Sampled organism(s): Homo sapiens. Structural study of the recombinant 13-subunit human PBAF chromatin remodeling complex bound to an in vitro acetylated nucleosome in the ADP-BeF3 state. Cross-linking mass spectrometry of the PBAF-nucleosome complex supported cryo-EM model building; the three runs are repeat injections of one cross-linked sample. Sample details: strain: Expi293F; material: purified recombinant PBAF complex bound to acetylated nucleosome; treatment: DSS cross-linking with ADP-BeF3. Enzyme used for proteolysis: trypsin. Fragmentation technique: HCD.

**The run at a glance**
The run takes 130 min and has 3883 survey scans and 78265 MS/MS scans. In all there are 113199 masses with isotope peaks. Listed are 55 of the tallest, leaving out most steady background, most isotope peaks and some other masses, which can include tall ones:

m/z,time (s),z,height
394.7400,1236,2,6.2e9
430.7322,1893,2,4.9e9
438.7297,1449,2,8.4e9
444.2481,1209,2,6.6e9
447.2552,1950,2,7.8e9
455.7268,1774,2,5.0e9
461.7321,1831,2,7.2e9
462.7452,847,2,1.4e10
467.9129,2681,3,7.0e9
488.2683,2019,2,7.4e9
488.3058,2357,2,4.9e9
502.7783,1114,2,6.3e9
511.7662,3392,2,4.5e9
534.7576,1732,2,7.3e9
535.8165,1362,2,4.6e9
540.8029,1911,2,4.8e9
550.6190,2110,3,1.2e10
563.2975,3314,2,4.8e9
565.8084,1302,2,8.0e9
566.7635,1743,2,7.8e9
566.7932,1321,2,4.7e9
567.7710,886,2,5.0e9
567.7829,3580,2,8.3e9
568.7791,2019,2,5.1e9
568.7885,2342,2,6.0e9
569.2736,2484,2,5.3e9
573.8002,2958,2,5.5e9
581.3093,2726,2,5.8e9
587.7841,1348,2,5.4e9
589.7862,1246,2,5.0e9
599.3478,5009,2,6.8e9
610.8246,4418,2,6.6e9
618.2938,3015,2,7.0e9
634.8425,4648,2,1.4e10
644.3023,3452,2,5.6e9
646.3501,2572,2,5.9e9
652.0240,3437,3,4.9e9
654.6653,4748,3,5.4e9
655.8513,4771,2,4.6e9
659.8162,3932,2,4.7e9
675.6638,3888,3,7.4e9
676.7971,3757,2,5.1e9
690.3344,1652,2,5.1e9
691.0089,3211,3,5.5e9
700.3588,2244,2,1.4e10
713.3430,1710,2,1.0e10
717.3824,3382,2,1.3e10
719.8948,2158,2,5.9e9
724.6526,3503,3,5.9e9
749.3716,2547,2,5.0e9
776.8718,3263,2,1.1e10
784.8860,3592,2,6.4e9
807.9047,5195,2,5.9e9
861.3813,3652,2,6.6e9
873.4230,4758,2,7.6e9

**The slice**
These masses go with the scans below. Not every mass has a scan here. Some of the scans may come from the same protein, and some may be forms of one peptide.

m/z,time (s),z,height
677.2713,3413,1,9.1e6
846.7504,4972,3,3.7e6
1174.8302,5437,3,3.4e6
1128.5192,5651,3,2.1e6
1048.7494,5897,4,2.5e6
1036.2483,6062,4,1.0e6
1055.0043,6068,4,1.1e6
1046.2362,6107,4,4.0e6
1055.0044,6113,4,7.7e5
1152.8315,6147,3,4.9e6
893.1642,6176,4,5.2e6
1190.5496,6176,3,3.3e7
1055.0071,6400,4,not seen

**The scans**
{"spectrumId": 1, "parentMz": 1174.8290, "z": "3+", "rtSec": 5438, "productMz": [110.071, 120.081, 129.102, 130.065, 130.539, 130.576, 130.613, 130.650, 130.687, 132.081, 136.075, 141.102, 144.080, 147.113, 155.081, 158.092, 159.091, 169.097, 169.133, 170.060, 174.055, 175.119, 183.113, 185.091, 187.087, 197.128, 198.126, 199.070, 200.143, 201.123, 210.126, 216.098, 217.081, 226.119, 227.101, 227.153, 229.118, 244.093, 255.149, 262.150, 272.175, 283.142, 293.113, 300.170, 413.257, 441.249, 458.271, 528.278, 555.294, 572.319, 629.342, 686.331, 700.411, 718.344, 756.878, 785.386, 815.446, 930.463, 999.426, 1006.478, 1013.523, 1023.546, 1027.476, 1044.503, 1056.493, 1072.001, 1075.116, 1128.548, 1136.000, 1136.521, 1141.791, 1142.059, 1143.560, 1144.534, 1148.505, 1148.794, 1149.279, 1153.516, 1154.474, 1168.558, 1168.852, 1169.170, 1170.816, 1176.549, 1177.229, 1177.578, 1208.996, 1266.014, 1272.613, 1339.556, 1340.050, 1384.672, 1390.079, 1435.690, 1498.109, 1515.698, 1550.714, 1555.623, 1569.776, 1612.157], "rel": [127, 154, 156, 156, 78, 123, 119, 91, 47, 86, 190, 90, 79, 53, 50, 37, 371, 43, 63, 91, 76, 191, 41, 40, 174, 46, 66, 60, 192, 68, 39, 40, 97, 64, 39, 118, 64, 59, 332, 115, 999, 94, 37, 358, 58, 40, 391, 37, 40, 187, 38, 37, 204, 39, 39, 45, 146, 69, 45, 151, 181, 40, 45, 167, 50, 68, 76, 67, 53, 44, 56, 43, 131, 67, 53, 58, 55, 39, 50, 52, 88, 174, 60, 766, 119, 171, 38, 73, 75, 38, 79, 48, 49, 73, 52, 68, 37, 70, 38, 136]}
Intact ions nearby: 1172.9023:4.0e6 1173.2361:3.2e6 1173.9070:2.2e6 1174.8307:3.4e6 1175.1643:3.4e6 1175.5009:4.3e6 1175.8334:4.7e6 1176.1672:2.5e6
Best hit: WILDTDTFNEW[+31.9898]M[+15.9949]NEEDYEVNDDKNPVSR, moderate, 80%; alternatively other, very low, 20%
Protein: SWI/SNF complex subunit SMARCC2 (SMARCC2, Q8TAQ2), if the peptide is right
Peak labels: 120.081: imm(F) | 136.075: imm(Y) | 158.092: y1-NH3 | 159.091: imm(W) | 169.133: internal-PV-CO | 175.119: y1 | 197.128: internal-PV | 199.070: internal-DT-H2O | 201.123: internal-LD-CO | 216.098: internal-NE-CO | 217.081: internal-DT | 229.118: internal-LD | 244.093: internal-NE | 262.150: y2 | 272.175: a2 | 293.113: internal-YE | 300.170: b2 | 413.257: b3 | 441.249: y4-NH3 | 458.271: y4 | 528.278: b4 | 555.294: y5-NH3 | 572.319: y5 | 700.411: y6 | 718.344: y12^2 | 815.446: y7 | 930.463: y8 | 1027.476: y9-NH3 | 1044.503: y9 | 1075.116: y26^3 | 1143.560: y10 | 1169.170: prec-NH3^3 | 1208.996: y19^2 | 1266.014: y20^2 | 1272.613: y11 | 1339.556: y21^2 | 1340.050: y21^2 iso1 | 1390.079: y22^2 | 1435.690: y12 | 1498.109: y24^2 | 1550.714: y13 | 1555.623: y25^2 | 1612.157: y26^2

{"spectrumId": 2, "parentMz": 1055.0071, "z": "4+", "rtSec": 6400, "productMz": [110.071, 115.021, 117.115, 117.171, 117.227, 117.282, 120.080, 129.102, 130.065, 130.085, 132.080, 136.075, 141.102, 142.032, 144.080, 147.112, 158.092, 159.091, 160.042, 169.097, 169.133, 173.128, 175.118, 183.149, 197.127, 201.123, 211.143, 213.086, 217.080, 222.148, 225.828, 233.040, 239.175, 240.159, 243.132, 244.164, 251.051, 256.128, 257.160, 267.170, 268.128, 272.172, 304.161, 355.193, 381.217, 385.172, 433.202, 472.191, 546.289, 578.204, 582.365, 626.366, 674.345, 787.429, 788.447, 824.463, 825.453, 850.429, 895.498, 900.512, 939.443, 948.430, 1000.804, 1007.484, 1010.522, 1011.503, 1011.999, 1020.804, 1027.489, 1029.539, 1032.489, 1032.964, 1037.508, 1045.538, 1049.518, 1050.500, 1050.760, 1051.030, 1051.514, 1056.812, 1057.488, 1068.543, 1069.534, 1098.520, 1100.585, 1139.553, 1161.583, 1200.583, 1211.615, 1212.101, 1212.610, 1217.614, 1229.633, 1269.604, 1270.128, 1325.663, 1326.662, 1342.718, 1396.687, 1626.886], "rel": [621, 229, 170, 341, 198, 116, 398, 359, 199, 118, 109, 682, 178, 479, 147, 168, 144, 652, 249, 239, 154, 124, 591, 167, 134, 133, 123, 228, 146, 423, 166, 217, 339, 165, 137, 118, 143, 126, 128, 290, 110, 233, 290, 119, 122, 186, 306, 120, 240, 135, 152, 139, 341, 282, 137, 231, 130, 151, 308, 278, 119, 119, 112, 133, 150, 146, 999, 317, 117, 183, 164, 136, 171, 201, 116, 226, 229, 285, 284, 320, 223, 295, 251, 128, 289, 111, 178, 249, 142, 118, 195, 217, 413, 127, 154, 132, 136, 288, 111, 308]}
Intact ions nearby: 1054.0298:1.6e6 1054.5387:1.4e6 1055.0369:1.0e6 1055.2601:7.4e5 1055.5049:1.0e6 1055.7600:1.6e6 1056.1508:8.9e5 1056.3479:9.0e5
Best hit: none found

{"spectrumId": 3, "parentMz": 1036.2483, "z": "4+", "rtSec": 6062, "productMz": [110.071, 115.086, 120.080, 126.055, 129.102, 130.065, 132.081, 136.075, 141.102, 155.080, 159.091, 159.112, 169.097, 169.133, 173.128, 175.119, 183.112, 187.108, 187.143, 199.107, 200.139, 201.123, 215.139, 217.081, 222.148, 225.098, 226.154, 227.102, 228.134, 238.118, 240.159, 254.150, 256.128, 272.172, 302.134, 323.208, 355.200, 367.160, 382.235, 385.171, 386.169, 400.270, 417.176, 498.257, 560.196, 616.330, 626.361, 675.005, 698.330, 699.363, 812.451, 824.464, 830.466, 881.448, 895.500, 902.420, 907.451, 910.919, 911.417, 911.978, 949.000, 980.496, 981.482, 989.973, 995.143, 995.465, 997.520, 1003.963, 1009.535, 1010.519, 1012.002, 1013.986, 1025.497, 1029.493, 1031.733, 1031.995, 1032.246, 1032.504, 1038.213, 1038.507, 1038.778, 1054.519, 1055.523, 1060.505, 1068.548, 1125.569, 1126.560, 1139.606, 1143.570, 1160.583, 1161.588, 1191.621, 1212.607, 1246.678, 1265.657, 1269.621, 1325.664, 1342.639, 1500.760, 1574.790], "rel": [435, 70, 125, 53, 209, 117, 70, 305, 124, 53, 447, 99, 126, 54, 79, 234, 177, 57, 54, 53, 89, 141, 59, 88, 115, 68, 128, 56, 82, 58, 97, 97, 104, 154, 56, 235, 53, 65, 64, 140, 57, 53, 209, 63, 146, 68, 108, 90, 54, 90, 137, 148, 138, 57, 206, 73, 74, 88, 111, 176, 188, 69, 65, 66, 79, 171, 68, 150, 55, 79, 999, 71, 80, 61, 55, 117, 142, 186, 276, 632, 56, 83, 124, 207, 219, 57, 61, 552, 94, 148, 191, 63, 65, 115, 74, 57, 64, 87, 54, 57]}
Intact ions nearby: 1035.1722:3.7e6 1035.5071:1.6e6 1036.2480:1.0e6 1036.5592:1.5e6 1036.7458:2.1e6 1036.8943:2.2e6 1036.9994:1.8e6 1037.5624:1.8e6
Best hit: QVLLHWGYYPD[-18.0106]SYDTWIPASEIEASVEDAPTPEKPR, very low, 20%; alternatively QVLLHWGYYPDS[-18.0106]YDTWIPASEIEASVEDAPTPEKPR, very low, 15%; alternatively other, moderate, 65%
The peaks do not settle the modification site.
Protein: SWI/SNF complex subunit SMARCC2 (SMARCC2, Q8TAQ2), if the peptide is right
Peak labels, assuming the first: 110.071: imm(H) | 136.075: imm(Y) | 141.102: internal-PA-CO | 159.091: imm(W) | 159.112: internal-SV-CO | 169.097: internal-PA | 175.119: y1 | 187.108: internal-SV | 199.107: internal-PT | 200.139: a2 | 217.081: internal-DT | 226.154: internal-KP | 227.102: internal-PE | 228.134: b2 | 238.118: internal-PAS-H2O | 256.128: internal-PAS | 272.172: y2 | 323.208: b3-H2O | 355.200: y6-H2O^2 | 385.171: internal-PASE | 400.270: y3 | 498.257: internal-PASEI | 560.196: internal-PD[-18.0106]SYD | 626.361: y5 | 675.005: y19^3 | 824.464: y7 | 895.500: y8 | 910.919: b15^2 | 911.417: b15^2 iso1 | 980.496: b8-NH3 | 997.520: b8 | 1003.963: b16^2 | 1010.519: y9 | 1012.002: y19^2 | 1031.733: prec-H2O^4 | 1031.995: prec-NH3^4 | 1032.246: prec-NH3^4 iso1 | 1032.504: prec-NH3^4 iso2 | 1060.505: b17^2 | 1068.548: y20^2 | 1143.570: b9-NH3 | 1160.583: b9 | 1161.588: y21^2 | 1269.621: y23^2 | 1325.664: y12 | 1342.639: y24-NH3^2

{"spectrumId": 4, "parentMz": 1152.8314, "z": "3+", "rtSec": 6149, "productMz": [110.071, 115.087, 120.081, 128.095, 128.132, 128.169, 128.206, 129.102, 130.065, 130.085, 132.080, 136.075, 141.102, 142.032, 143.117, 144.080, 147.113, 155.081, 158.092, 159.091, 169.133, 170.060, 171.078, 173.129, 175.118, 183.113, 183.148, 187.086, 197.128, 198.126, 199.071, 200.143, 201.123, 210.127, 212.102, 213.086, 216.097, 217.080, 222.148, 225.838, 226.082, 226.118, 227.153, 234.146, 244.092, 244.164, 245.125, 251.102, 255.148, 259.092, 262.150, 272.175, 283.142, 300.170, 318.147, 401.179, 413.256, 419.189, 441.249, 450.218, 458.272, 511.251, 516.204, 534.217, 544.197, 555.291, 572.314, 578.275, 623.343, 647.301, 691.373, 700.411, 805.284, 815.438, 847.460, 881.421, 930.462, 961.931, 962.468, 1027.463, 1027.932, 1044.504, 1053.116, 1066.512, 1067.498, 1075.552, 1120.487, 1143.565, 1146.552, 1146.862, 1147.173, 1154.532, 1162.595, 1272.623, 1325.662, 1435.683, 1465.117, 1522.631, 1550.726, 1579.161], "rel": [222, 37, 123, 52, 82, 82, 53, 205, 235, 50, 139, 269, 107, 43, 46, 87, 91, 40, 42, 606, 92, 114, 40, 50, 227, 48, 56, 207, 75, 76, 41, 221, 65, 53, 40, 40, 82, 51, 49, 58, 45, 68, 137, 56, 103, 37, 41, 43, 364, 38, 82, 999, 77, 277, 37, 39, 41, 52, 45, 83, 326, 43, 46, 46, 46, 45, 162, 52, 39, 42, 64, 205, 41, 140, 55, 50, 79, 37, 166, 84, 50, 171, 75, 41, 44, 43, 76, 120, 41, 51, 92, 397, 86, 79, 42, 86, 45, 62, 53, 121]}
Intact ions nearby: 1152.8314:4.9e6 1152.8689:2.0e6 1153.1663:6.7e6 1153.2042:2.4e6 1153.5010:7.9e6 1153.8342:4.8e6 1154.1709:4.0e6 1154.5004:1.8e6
Best hit: WILDTD[-18.0106]TFNEWMNEEDYEVNDDKNPVSR, very low, 25%; alternatively WILDTDT[-18.0106]FNEWMNEEDYEVNDDKNPVSR, very low, 25%; alternatively WILDT[-18.0106]DTFNEWMNEEDYEVNDDKNPVSR, very low, 25%; alternatively WILDTDTFNE[-18.0106]WMNEEDYEVNDDKNPVSR, very low, 10%; alternatively other, very low, 15%
The peaks do not settle the modification site.
Protein: SWI/SNF complex subunit SMARCC2 (SMARCC2, Q8TAQ2)
Peak labels, assuming the first: 120.081: imm(F) | 136.075: imm(Y) | 158.092: y1-NH3 | 159.091: imm(W) | 169.133: internal-PV-CO | 171.078: internal-TD[-18.0106]-CO | 175.118: y1 | 197.128: internal-PV | 199.071: internal-TD[-18.0106] | 212.102: internal-NP | 216.097: internal-NE-CO | 226.082: internal-NE-H2O | 244.092: internal-NE | 245.125: y2-NH3 | 259.092: internal-EE | 262.150: y2 | 272.175: a2 | 300.170: b2 | 413.256: b3 | 441.249: y4-NH3 | 458.272: y4 | 555.291: y5-NH3 | 572.314: y5 | 700.411: y6 | 815.438: y7 | 930.462: y8 | 961.931: y16^2 | 1027.463: y9-NH3 | 1044.504: y9 | 1053.116: y26^3 | 1120.487: y18^2 | 1143.565: y10 | 1147.173: prec-NH3^3 | 1272.623: y11 | 1435.683: y12 | 1465.117: y24^2 | 1522.631: y25^2 | 1550.726: y13 | 1579.161: y26^2

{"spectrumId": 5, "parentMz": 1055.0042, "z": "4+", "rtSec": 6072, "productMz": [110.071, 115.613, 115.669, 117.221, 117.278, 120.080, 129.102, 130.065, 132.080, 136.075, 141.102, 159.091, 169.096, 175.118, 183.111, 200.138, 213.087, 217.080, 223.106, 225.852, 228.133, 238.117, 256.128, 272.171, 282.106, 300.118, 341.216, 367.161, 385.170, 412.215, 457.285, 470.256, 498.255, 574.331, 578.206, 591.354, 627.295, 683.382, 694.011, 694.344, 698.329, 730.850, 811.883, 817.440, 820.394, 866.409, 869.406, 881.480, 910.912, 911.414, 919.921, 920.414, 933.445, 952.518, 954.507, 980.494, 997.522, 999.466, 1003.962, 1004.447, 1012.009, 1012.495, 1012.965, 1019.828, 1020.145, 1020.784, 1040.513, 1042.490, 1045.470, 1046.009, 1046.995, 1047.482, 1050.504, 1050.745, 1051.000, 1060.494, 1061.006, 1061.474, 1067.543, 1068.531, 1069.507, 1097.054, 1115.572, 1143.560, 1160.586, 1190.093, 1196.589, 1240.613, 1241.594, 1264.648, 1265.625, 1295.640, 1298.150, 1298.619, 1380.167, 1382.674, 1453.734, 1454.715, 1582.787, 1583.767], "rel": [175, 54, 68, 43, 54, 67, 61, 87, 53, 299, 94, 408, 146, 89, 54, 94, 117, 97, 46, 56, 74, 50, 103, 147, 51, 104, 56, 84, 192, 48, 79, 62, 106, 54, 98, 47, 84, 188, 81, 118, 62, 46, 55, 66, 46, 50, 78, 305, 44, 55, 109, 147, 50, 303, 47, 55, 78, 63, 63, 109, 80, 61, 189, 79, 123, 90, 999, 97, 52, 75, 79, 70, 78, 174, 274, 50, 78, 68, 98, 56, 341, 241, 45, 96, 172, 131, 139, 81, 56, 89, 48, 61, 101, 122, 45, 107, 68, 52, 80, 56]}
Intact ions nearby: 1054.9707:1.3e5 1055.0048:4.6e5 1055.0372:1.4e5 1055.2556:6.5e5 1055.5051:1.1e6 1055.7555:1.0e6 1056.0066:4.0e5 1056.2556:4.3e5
Best hit: QVLLHWGYYPDSYDTWIPASEIEASVEDAPTPEK[+57.0215]PR, high, 85%; alternatively other, very low, 15%
Protein: SWI/SNF complex subunit SMARCC2 (SMARCC2, Q8TAQ2)
Peak labels: 110.071: imm(H) | 136.075: imm(Y) | 141.102: internal-PA-CO | 159.091: imm(W) | 169.096: internal-PA | 175.118: y1 | 200.138: a2 | 213.087: internal-PD | 217.080: internal-DT | 228.133: b2 | 238.117: internal-PAS-H2O | 256.128: internal-PAS | 272.171: y2 | 282.106: internal-PDS-H2O | 300.118: internal-PDS | 341.216: b3 | 385.170: internal-PASE | 412.215: internal-PEK[+57.0215] | 457.285: y3 | 498.255: internal-PASEI | 574.331: b5-NH3 | 578.206: internal-PDSYD | 591.354: b5 | 627.295: internal-PASEIE | 683.382: y5 | 694.011: y19^3 | 694.344: y19^3 iso1 | 811.883: b13^2 | 817.440: b7-NH3 | 869.406: b14^2 | 881.480: y7 | 910.912: b15-H2O^2 | 911.414: b15-NH3^2 | 919.921: b15^2 | 920.414: b15^2 iso1 | 952.518: y8 | 980.494: b8-NH3 | 997.522: b8 | 1003.962: b16-H2O^2 | 1004.447: b16-NH3^2 | 1012.965: b16^2 | 1019.828: y27^3 | 1040.513: y19^2 | 1050.504: prec-H2O^4 | 1050.745: prec-NH3^4 | 1051.000: prec-NH3^4 iso1 | 1060.494: b17-H2O^2 | 1067.543: y9 | 1069.507: b17^2 | 1097.054: y20^2 | 1143.560: b9-NH3 | 1160.586: b9 | 1190.093: y21^2 | 1196.589: y10 | 1240.613: y22^2 | 1295.640: y11 | 1382.674: y12 | 1453.734: y13 | 1582.787: y14

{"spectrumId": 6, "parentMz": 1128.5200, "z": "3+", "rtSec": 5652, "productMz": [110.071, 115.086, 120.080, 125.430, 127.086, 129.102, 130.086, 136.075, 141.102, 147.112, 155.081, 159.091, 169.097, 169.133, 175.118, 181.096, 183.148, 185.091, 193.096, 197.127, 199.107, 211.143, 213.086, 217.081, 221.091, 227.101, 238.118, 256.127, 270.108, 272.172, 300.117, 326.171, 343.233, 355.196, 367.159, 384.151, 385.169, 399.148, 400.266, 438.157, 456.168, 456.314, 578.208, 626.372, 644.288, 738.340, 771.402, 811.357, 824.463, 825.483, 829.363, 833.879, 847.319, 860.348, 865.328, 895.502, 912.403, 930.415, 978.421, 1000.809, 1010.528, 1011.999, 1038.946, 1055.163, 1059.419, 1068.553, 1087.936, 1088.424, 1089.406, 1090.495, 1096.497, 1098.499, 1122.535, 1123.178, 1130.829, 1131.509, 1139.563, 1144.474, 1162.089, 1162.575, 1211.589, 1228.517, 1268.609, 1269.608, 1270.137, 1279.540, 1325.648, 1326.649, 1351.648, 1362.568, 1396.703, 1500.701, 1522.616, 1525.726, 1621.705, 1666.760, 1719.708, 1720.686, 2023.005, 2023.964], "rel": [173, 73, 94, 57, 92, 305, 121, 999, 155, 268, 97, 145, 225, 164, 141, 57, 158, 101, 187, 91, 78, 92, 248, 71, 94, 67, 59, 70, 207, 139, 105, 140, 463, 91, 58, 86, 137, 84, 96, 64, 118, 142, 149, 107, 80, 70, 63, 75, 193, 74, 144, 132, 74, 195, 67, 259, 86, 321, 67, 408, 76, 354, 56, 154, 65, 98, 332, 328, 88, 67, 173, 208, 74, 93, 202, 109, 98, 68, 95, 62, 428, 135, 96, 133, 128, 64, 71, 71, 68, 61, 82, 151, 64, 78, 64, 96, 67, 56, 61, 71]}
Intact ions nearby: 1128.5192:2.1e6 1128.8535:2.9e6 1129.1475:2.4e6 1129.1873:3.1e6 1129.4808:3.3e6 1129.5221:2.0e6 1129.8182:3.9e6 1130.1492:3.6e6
Best hit: GYYPDSYDTWIPASEIEASVEDAPTPEKPR, very high, 99%
Protein: SWI/SNF complex subunit SMARCC2 (SMARCC2, Q8TAQ2)
Peak labels: 136.075: imm(Y) | 159.091: imm(W) | 175.118: y1 | 193.096: a2 | 221.091: b2 | 238.118: internal-PAS-H2O | 256.127: internal-PAS | 272.172: y2 | 300.117: internal-PDS | 355.196: internal-PEK | 384.151: b3 | 385.169: internal-PASE | 400.266: y3 | 578.208: internal-PDSYD | 626.372: y5 | 824.463: y7 | 895.502: y8 | 1000.809: y27^3 | 1010.528: y9 | 1011.999: y19^2 | 1055.163: y28^3 | 1068.553: y20^2 | 1122.535: prec-H2O^3 | 1139.563: y10 | 1269.608: y23^2 | 1325.648: y12 | 1326.649: y12 iso1 | 1396.703: y13 | 1500.701: y27^2 | 1525.726: y14 | 2023.005: y19

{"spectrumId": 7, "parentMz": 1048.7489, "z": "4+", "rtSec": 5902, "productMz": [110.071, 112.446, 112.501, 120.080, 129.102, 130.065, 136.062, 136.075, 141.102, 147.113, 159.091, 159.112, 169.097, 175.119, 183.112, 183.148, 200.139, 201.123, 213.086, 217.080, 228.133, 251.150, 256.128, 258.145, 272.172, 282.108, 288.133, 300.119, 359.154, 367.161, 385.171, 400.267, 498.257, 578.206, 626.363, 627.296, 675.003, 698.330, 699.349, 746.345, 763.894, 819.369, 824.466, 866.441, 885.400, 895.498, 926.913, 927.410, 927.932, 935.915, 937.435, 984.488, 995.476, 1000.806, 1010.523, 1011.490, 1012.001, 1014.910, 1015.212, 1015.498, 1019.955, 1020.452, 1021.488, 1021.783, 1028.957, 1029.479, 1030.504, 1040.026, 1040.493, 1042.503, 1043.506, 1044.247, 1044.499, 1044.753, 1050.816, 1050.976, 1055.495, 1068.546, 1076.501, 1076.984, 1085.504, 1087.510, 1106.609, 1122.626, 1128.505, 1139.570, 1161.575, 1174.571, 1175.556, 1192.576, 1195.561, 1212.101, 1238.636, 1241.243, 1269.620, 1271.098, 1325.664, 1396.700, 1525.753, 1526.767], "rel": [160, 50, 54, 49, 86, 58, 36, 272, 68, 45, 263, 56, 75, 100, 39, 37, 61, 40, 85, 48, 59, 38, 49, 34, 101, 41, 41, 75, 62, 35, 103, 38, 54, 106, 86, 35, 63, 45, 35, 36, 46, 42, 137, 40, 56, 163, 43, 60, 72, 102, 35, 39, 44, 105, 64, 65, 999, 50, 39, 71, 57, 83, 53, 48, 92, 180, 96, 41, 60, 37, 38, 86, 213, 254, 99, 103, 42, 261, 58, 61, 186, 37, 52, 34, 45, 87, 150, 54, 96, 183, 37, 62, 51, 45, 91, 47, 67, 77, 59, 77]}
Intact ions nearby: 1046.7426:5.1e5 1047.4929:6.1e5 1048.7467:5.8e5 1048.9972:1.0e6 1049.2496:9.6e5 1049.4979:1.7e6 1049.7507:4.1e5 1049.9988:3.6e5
Compared with scan 5, the neutral mass is about 25.02 Da lighter. Shared peaks include that scan's b2, y1 and y2.
Best hit: QVLLHW[+31.9898]GYYPDSYDTWIPASEIEASVEDAPTPEKPR, moderate, 80%; alternatively other, very low, 20%
Protein: SWI/SNF complex subunit SMARCC2 (SMARCC2, Q8TAQ2), if the peptide is right
Peak labels: 110.071: imm(H) | 136.075: imm(Y) | 141.102: internal-PA-CO | 159.091: imm(W) | 169.097: internal-PA | 175.119: y1 | 200.139: a2 | 213.086: internal-PD | 217.080: internal-DT | 228.133: b2 | 251.150: internal-LH | 256.128: internal-PAS | 258.145: internal-EK | 272.172: y2 | 282.108: internal-PDS-H2O | 288.133: internal-TW | 300.119: internal-PDS | 385.171: internal-PASE | 400.267: y3 | 498.257: internal-PASEI | 578.206: internal-PDSYD | 626.363: y5 | 627.296: internal-PASEIE | 675.003: y19^3 | 746.345: b12^2 | 819.369: b13-NH3^2 | 824.466: y7 | 866.441: b7 | 885.400: b14^2 | 895.498: y8 | 926.913: b15-H2O^2 | 927.410: b15-NH3^2 | 935.915: b15^2 | 1000.806: y27^3 | 1010.523: y9 | 1011.490: b8-H2O | 1012.001: y19^2 | 1019.955: b16-H2O^2 | 1020.452: b16-NH3^2 | 1028.957: b16^2 | 1044.247: prec-H2O^4 | 1044.499: prec-NH3^4 | 1044.753: prec-NH3^4 iso1 | 1068.546: y20^2 | 1076.501: b17-H2O^2 | 1076.984: b17-NH3^2 | 1085.504: b17^2 | 1139.570: y10 | 1161.575: y21^2 | 1174.571: b9-H2O | 1175.556: b9-NH3 | 1192.576: b9 | 1212.101: y22^2 | 1238.636: y11 | 1269.620: y23^2 | 1325.664: y12 | 1396.700: y13 | 1525.753: y14 | 1526.767: y14 iso1

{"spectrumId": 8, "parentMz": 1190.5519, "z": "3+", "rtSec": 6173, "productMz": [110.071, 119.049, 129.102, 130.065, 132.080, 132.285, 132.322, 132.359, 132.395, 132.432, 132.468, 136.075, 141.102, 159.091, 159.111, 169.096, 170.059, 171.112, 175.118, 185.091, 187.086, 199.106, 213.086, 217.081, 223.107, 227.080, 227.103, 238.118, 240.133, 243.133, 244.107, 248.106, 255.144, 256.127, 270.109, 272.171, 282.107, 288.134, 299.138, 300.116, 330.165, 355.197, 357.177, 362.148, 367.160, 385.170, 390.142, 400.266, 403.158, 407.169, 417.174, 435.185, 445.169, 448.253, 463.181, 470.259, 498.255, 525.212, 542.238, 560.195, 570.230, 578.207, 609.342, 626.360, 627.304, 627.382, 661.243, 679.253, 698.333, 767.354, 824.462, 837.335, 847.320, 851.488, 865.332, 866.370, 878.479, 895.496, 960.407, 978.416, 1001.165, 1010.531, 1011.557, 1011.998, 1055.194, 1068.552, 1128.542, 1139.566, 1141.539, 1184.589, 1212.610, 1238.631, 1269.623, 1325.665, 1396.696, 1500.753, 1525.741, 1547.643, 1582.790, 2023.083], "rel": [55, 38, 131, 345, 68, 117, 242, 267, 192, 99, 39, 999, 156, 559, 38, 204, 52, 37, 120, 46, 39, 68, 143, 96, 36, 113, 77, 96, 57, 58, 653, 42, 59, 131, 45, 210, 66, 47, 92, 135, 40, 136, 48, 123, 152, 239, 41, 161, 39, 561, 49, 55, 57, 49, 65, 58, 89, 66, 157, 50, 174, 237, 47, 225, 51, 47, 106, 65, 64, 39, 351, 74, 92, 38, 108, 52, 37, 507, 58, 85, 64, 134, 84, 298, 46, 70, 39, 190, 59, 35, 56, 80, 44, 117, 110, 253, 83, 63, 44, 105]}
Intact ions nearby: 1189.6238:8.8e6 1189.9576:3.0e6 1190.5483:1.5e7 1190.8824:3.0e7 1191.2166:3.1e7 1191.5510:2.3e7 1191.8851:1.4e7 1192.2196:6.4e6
Relative to scan 6, the neutral mass is about 186.10 Da heavier. Recurring here: scan 6's y9, y10, y12, y13, y14, y19^2, y20^2 and y23^2.
Best hit: WGYYPDSYDTWIPASEIEASVEDAPTPEKPR, high, 90%
Protein: SWI/SNF complex subunit SMARCC2 (SMARCC2, Q8TAQ2)
Peak labels: 136.075: imm(Y) | 141.102: internal-PA-CO | 159.091: imm(W) | 169.096: internal-PA | 171.112: internal-PT-CO | 175.118: y1 | 185.091: internal-PD-CO | 199.106: internal-PT | 213.086: internal-PD | 217.081: internal-DT | 227.103: internal-PE | 238.118: internal-PAS-H2O | 243.133: internal-EI | 244.107: b2 | 255.144: y2-NH3 | 256.127: internal-PAS | 272.171: y2 | 282.107: internal-PDS-H2O | 288.134: internal-TW | 300.116: internal-PDS | 330.165: internal-SEI | 355.197: y6-H2O^2 | 385.170: internal-PASE | 400.266: y3 | 403.158: internal-DTW | 407.169: b3 | 448.253: y8^2 | 463.181: internal-YPDS | 498.255: internal-PASEI | 542.238: a4 | 570.230: b4 | 578.207: internal-PDSYD | 626.360: y5 | 679.253: internal-PDSYDT | 824.462: y7 | 878.479: y8-NH3 | 895.496: y8 | 1010.531: y9 | 1011.998: y19^2 | 1068.552: y20^2 | 1139.566: y10 | 1238.631: y11 | 1269.623: y23^2 | 1325.665: y12 | 1396.696: y13 | 1525.741: y14 | 1547.643: b12

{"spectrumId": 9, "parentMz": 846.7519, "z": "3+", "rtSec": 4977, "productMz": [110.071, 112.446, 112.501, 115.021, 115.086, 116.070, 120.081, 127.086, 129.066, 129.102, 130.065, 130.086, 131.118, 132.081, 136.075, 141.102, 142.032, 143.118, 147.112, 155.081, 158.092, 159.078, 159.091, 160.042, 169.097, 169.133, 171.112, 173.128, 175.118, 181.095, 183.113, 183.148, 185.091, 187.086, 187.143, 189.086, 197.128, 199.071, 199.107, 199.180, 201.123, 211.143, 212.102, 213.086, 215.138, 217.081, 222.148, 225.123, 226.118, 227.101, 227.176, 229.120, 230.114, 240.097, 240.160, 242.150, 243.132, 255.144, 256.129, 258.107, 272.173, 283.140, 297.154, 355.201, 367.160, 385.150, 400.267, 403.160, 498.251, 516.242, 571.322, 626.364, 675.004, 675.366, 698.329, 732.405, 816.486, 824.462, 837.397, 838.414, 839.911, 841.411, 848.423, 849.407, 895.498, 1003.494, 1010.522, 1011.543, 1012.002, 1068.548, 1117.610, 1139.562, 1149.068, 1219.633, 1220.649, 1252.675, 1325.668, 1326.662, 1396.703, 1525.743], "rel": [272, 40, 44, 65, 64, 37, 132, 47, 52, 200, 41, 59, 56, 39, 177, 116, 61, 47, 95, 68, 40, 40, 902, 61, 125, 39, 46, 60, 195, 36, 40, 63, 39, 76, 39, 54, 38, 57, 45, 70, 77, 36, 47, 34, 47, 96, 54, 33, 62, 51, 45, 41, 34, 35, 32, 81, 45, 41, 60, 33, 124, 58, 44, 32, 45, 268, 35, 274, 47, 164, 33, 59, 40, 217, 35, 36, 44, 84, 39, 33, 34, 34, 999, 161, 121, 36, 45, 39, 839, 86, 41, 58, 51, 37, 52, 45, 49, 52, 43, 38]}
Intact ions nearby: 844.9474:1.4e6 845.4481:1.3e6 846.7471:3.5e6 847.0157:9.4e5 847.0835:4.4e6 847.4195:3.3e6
Compared with scan 6, this peptide measures about 845.30 Da lighter. Shared peaks include scan 6's y8, y9, y10, y12, y13, y14, y19^2 and y20^2.
Best hit: DTWIPASEIEASVEDAPTPEKPR, high, 90%
Protein: SWI/SNF complex subunit SMARCC2 (SMARCC2, Q8TAQ2)
Peak labels: 141.102: internal-PA-CO | 158.092: y1-NH3 | 159.078: internal-AS | 159.091: imm(W) | 169.097: internal-PA | 171.112: internal-PT-CO | 175.118: y1 | 181.095: internal-PT-H2O | 183.148: internal-IP-CO | 189.086: a2 | 199.071: b2-H2O | 199.107: internal-PT | 201.123: internal-VE-CO | 211.143: internal-IP | 215.138: internal-EI-CO | 217.081: b2 | 225.123: internal-EI-H2O | 227.101: internal-PE | 229.120: internal-VE | 243.132: internal-EI | 255.144: y2-NH3 | 256.129: internal-PAS | 272.173: y2 | 355.201: y6-H2O^2 | 385.150: b3-H2O | 400.267: y3 | 403.160: b3 | 498.251: internal-PASEI | 516.242: b4 | 626.364: y5 | 824.462: y7 | 895.498: y8 | 1003.494: y19-NH3^2 | 1010.522: y9 | 1012.002: y19^2 | 1068.548: y20^2 | 1139.562: y10 | 1325.668: y12 | 1326.662: y12 iso1 | 1396.703: y13 | 1525.743: y14

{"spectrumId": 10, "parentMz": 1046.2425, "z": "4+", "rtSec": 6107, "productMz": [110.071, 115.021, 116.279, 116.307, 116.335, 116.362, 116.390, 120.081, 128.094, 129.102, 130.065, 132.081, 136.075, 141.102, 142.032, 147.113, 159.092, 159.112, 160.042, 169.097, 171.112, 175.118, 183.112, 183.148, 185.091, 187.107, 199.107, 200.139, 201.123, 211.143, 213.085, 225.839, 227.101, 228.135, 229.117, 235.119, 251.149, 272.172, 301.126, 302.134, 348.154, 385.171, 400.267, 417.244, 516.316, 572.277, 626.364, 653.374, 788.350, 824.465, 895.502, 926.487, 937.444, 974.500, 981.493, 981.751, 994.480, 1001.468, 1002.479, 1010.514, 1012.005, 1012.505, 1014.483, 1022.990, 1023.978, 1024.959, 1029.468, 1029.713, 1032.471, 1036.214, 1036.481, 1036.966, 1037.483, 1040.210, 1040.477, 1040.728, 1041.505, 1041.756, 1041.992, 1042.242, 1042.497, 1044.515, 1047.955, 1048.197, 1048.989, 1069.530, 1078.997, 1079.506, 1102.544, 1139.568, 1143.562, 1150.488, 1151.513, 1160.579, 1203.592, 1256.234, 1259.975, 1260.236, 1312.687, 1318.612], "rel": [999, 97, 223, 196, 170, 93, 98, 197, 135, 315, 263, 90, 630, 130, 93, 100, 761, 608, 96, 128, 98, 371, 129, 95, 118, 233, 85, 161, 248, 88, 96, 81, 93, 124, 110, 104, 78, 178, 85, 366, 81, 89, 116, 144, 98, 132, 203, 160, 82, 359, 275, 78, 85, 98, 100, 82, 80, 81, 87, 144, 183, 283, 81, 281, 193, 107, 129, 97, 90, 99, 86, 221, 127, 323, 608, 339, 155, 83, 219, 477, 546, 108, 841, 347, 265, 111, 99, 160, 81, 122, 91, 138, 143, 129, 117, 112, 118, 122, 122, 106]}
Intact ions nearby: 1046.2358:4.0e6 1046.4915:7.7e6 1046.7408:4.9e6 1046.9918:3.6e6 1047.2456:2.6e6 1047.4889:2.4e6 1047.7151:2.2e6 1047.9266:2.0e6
Best hit: QVLLHWGYYPDSYDTWIPASEIEASVEDAPTPEKPR with a sodium ion in place of a proton (+21.982 Da); the site is not settled, low, 40%; alternatively other, low, 60%
Protein: SWI/SNF complex subunit SMARCC2 (SMARCC2, Q8TAQ2), if the peptide is right
Peak labels: 110.071: imm(H) | 136.075: imm(Y) | 159.092: imm(W) | 175.118: y1 | 200.139: a2 | 228.135: b2 | 272.172: y2 | 385.171: internal-DAPT | 400.267: y3 | 572.277: b9-NH3^2 | 626.364: y5 | 824.465: y7 | 895.502: y8 | 937.444: y25^3 | 1010.514: y9 | 1014.483: y19-NH3^2 | 1022.990: y19^2 | 1041.756: prec-H2O^4 | 1041.992: prec-NH3^4 | 1042.242: prec-NH3^4 iso1 | 1042.497: prec-NH3^4 iso2 | 1139.568: y10 | 1143.562: b9-NH3 | 1160.579: b9

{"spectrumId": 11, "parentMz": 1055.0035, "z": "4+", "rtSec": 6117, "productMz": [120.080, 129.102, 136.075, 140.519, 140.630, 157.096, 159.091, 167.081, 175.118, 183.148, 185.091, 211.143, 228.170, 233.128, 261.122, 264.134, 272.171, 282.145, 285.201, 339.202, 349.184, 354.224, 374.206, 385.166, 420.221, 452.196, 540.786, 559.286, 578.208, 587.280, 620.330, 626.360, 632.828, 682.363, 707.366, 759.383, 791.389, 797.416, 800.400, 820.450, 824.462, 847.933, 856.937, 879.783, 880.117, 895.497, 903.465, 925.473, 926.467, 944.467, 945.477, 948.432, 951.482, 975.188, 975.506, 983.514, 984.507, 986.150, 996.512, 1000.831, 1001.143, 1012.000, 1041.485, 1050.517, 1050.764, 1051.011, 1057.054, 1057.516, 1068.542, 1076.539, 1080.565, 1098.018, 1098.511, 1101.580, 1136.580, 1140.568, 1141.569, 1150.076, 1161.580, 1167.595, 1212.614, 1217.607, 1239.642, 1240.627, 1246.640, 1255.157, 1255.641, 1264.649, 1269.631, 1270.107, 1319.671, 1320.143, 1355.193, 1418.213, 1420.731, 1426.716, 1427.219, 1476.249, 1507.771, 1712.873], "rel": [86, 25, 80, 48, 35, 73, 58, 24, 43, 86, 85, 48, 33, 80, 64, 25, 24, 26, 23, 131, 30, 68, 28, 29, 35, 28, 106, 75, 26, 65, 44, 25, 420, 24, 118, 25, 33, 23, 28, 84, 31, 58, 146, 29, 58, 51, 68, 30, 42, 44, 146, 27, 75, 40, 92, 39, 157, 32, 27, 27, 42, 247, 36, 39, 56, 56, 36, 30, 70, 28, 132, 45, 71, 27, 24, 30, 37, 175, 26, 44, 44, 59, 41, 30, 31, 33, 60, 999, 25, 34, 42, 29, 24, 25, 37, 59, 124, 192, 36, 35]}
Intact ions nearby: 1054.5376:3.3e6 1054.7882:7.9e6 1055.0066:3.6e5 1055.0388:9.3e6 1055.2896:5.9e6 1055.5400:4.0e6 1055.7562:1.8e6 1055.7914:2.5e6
Best hit: [+57.0215]-QVLLHWGYYPDSYDTWIPASEIEASVEDAPTPEKPR, very low, 25%; alternatively QVLLH[+57.0215]WGYYPDSYDTWIPASEIEASVEDAPTPEKPR, very low, 10%; alternatively other, moderate, 65%
The peaks do not settle the modification site.
Protein: SWI/SNF complex subunit SMARCC2 (SMARCC2, Q8TAQ2), if the peptide is right
Peak labels, assuming the first: 136.075: imm(Y) | 159.091: imm(W) | 175.118: y1 | 272.171: y2 | 626.360: y5 | 824.462: y7 | 895.497: y8 | 948.432: b15^2 | 1012.000: y19^2 | 1068.542: y20^2 | 1098.018: b17^2 | 1098.511: b17^2 iso1 | 1161.580: y21^2 | 1217.607: b9

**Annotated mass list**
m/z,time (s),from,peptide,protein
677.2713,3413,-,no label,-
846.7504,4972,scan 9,DTWIPASEIEASVEDAPTPEKPR,SMARCC2
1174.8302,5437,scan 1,WILDTDTFNEW[+31.9898]M[+15.9949]NEEDYEVNDDKNPVSR (uncertain),"SMARCC2, if the peptide is right"
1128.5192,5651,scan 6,GYYPDSYDTWIPASEIEASVEDAPTPEKPR,SMARCC2
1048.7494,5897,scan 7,QVLLHW[+31.9898]GYYPDSYDTWIPASEIEASVEDAPTPEKPR (uncertain),"SMARCC2, if the peptide is right"
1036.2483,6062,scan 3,QVLLHWGYYPD[-18.0106]SYDTWIPASEIEASVEDAPTPEKPR (only a guess),"SMARCC2, if the peptide is right"
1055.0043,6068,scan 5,QVLLHWGYYPDSYDTWIPASEIEASVEDAPTPEK[+57.0215]PR,SMARCC2
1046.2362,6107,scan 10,"QVLLHWGYYPDSYDTWIPASEIEASVEDAPTPEKPR and a sodium ion in place of a proton (+21.982 Da), position not fixed by the fragments (only a guess)","SMARCC2, if the peptide is right"
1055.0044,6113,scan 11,[+57.0215]-QVLLHWGYYPDSYDTWIPASEIEASVEDAPTPEKPR (only a guess),"SMARCC2, if the peptide is right"
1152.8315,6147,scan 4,WILDTD[-18.0106]TFNEWMNEEDYEVNDDKNPVSR (site uncertain),SMARCC2
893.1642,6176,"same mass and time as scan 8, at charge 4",WGYYPDSYDTWIPASEIEASVEDAPTPEKPR,SMARCC2
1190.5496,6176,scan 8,WGYYPDSYDTWIPASEIEASVEDAPTPEKPR,SMARCC2
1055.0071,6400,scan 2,no label,-

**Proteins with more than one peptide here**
- Scans 4, 5, 6, 8 and 9: 5 peptides of SWI/SNF complex subunit SMARCC2 (SMARCC2, Q8TAQ2). These scans cover residues 200-235 and 241-268 of its 1214 residues. Scans 1, 3, 7, 10 and 11 may belong here too.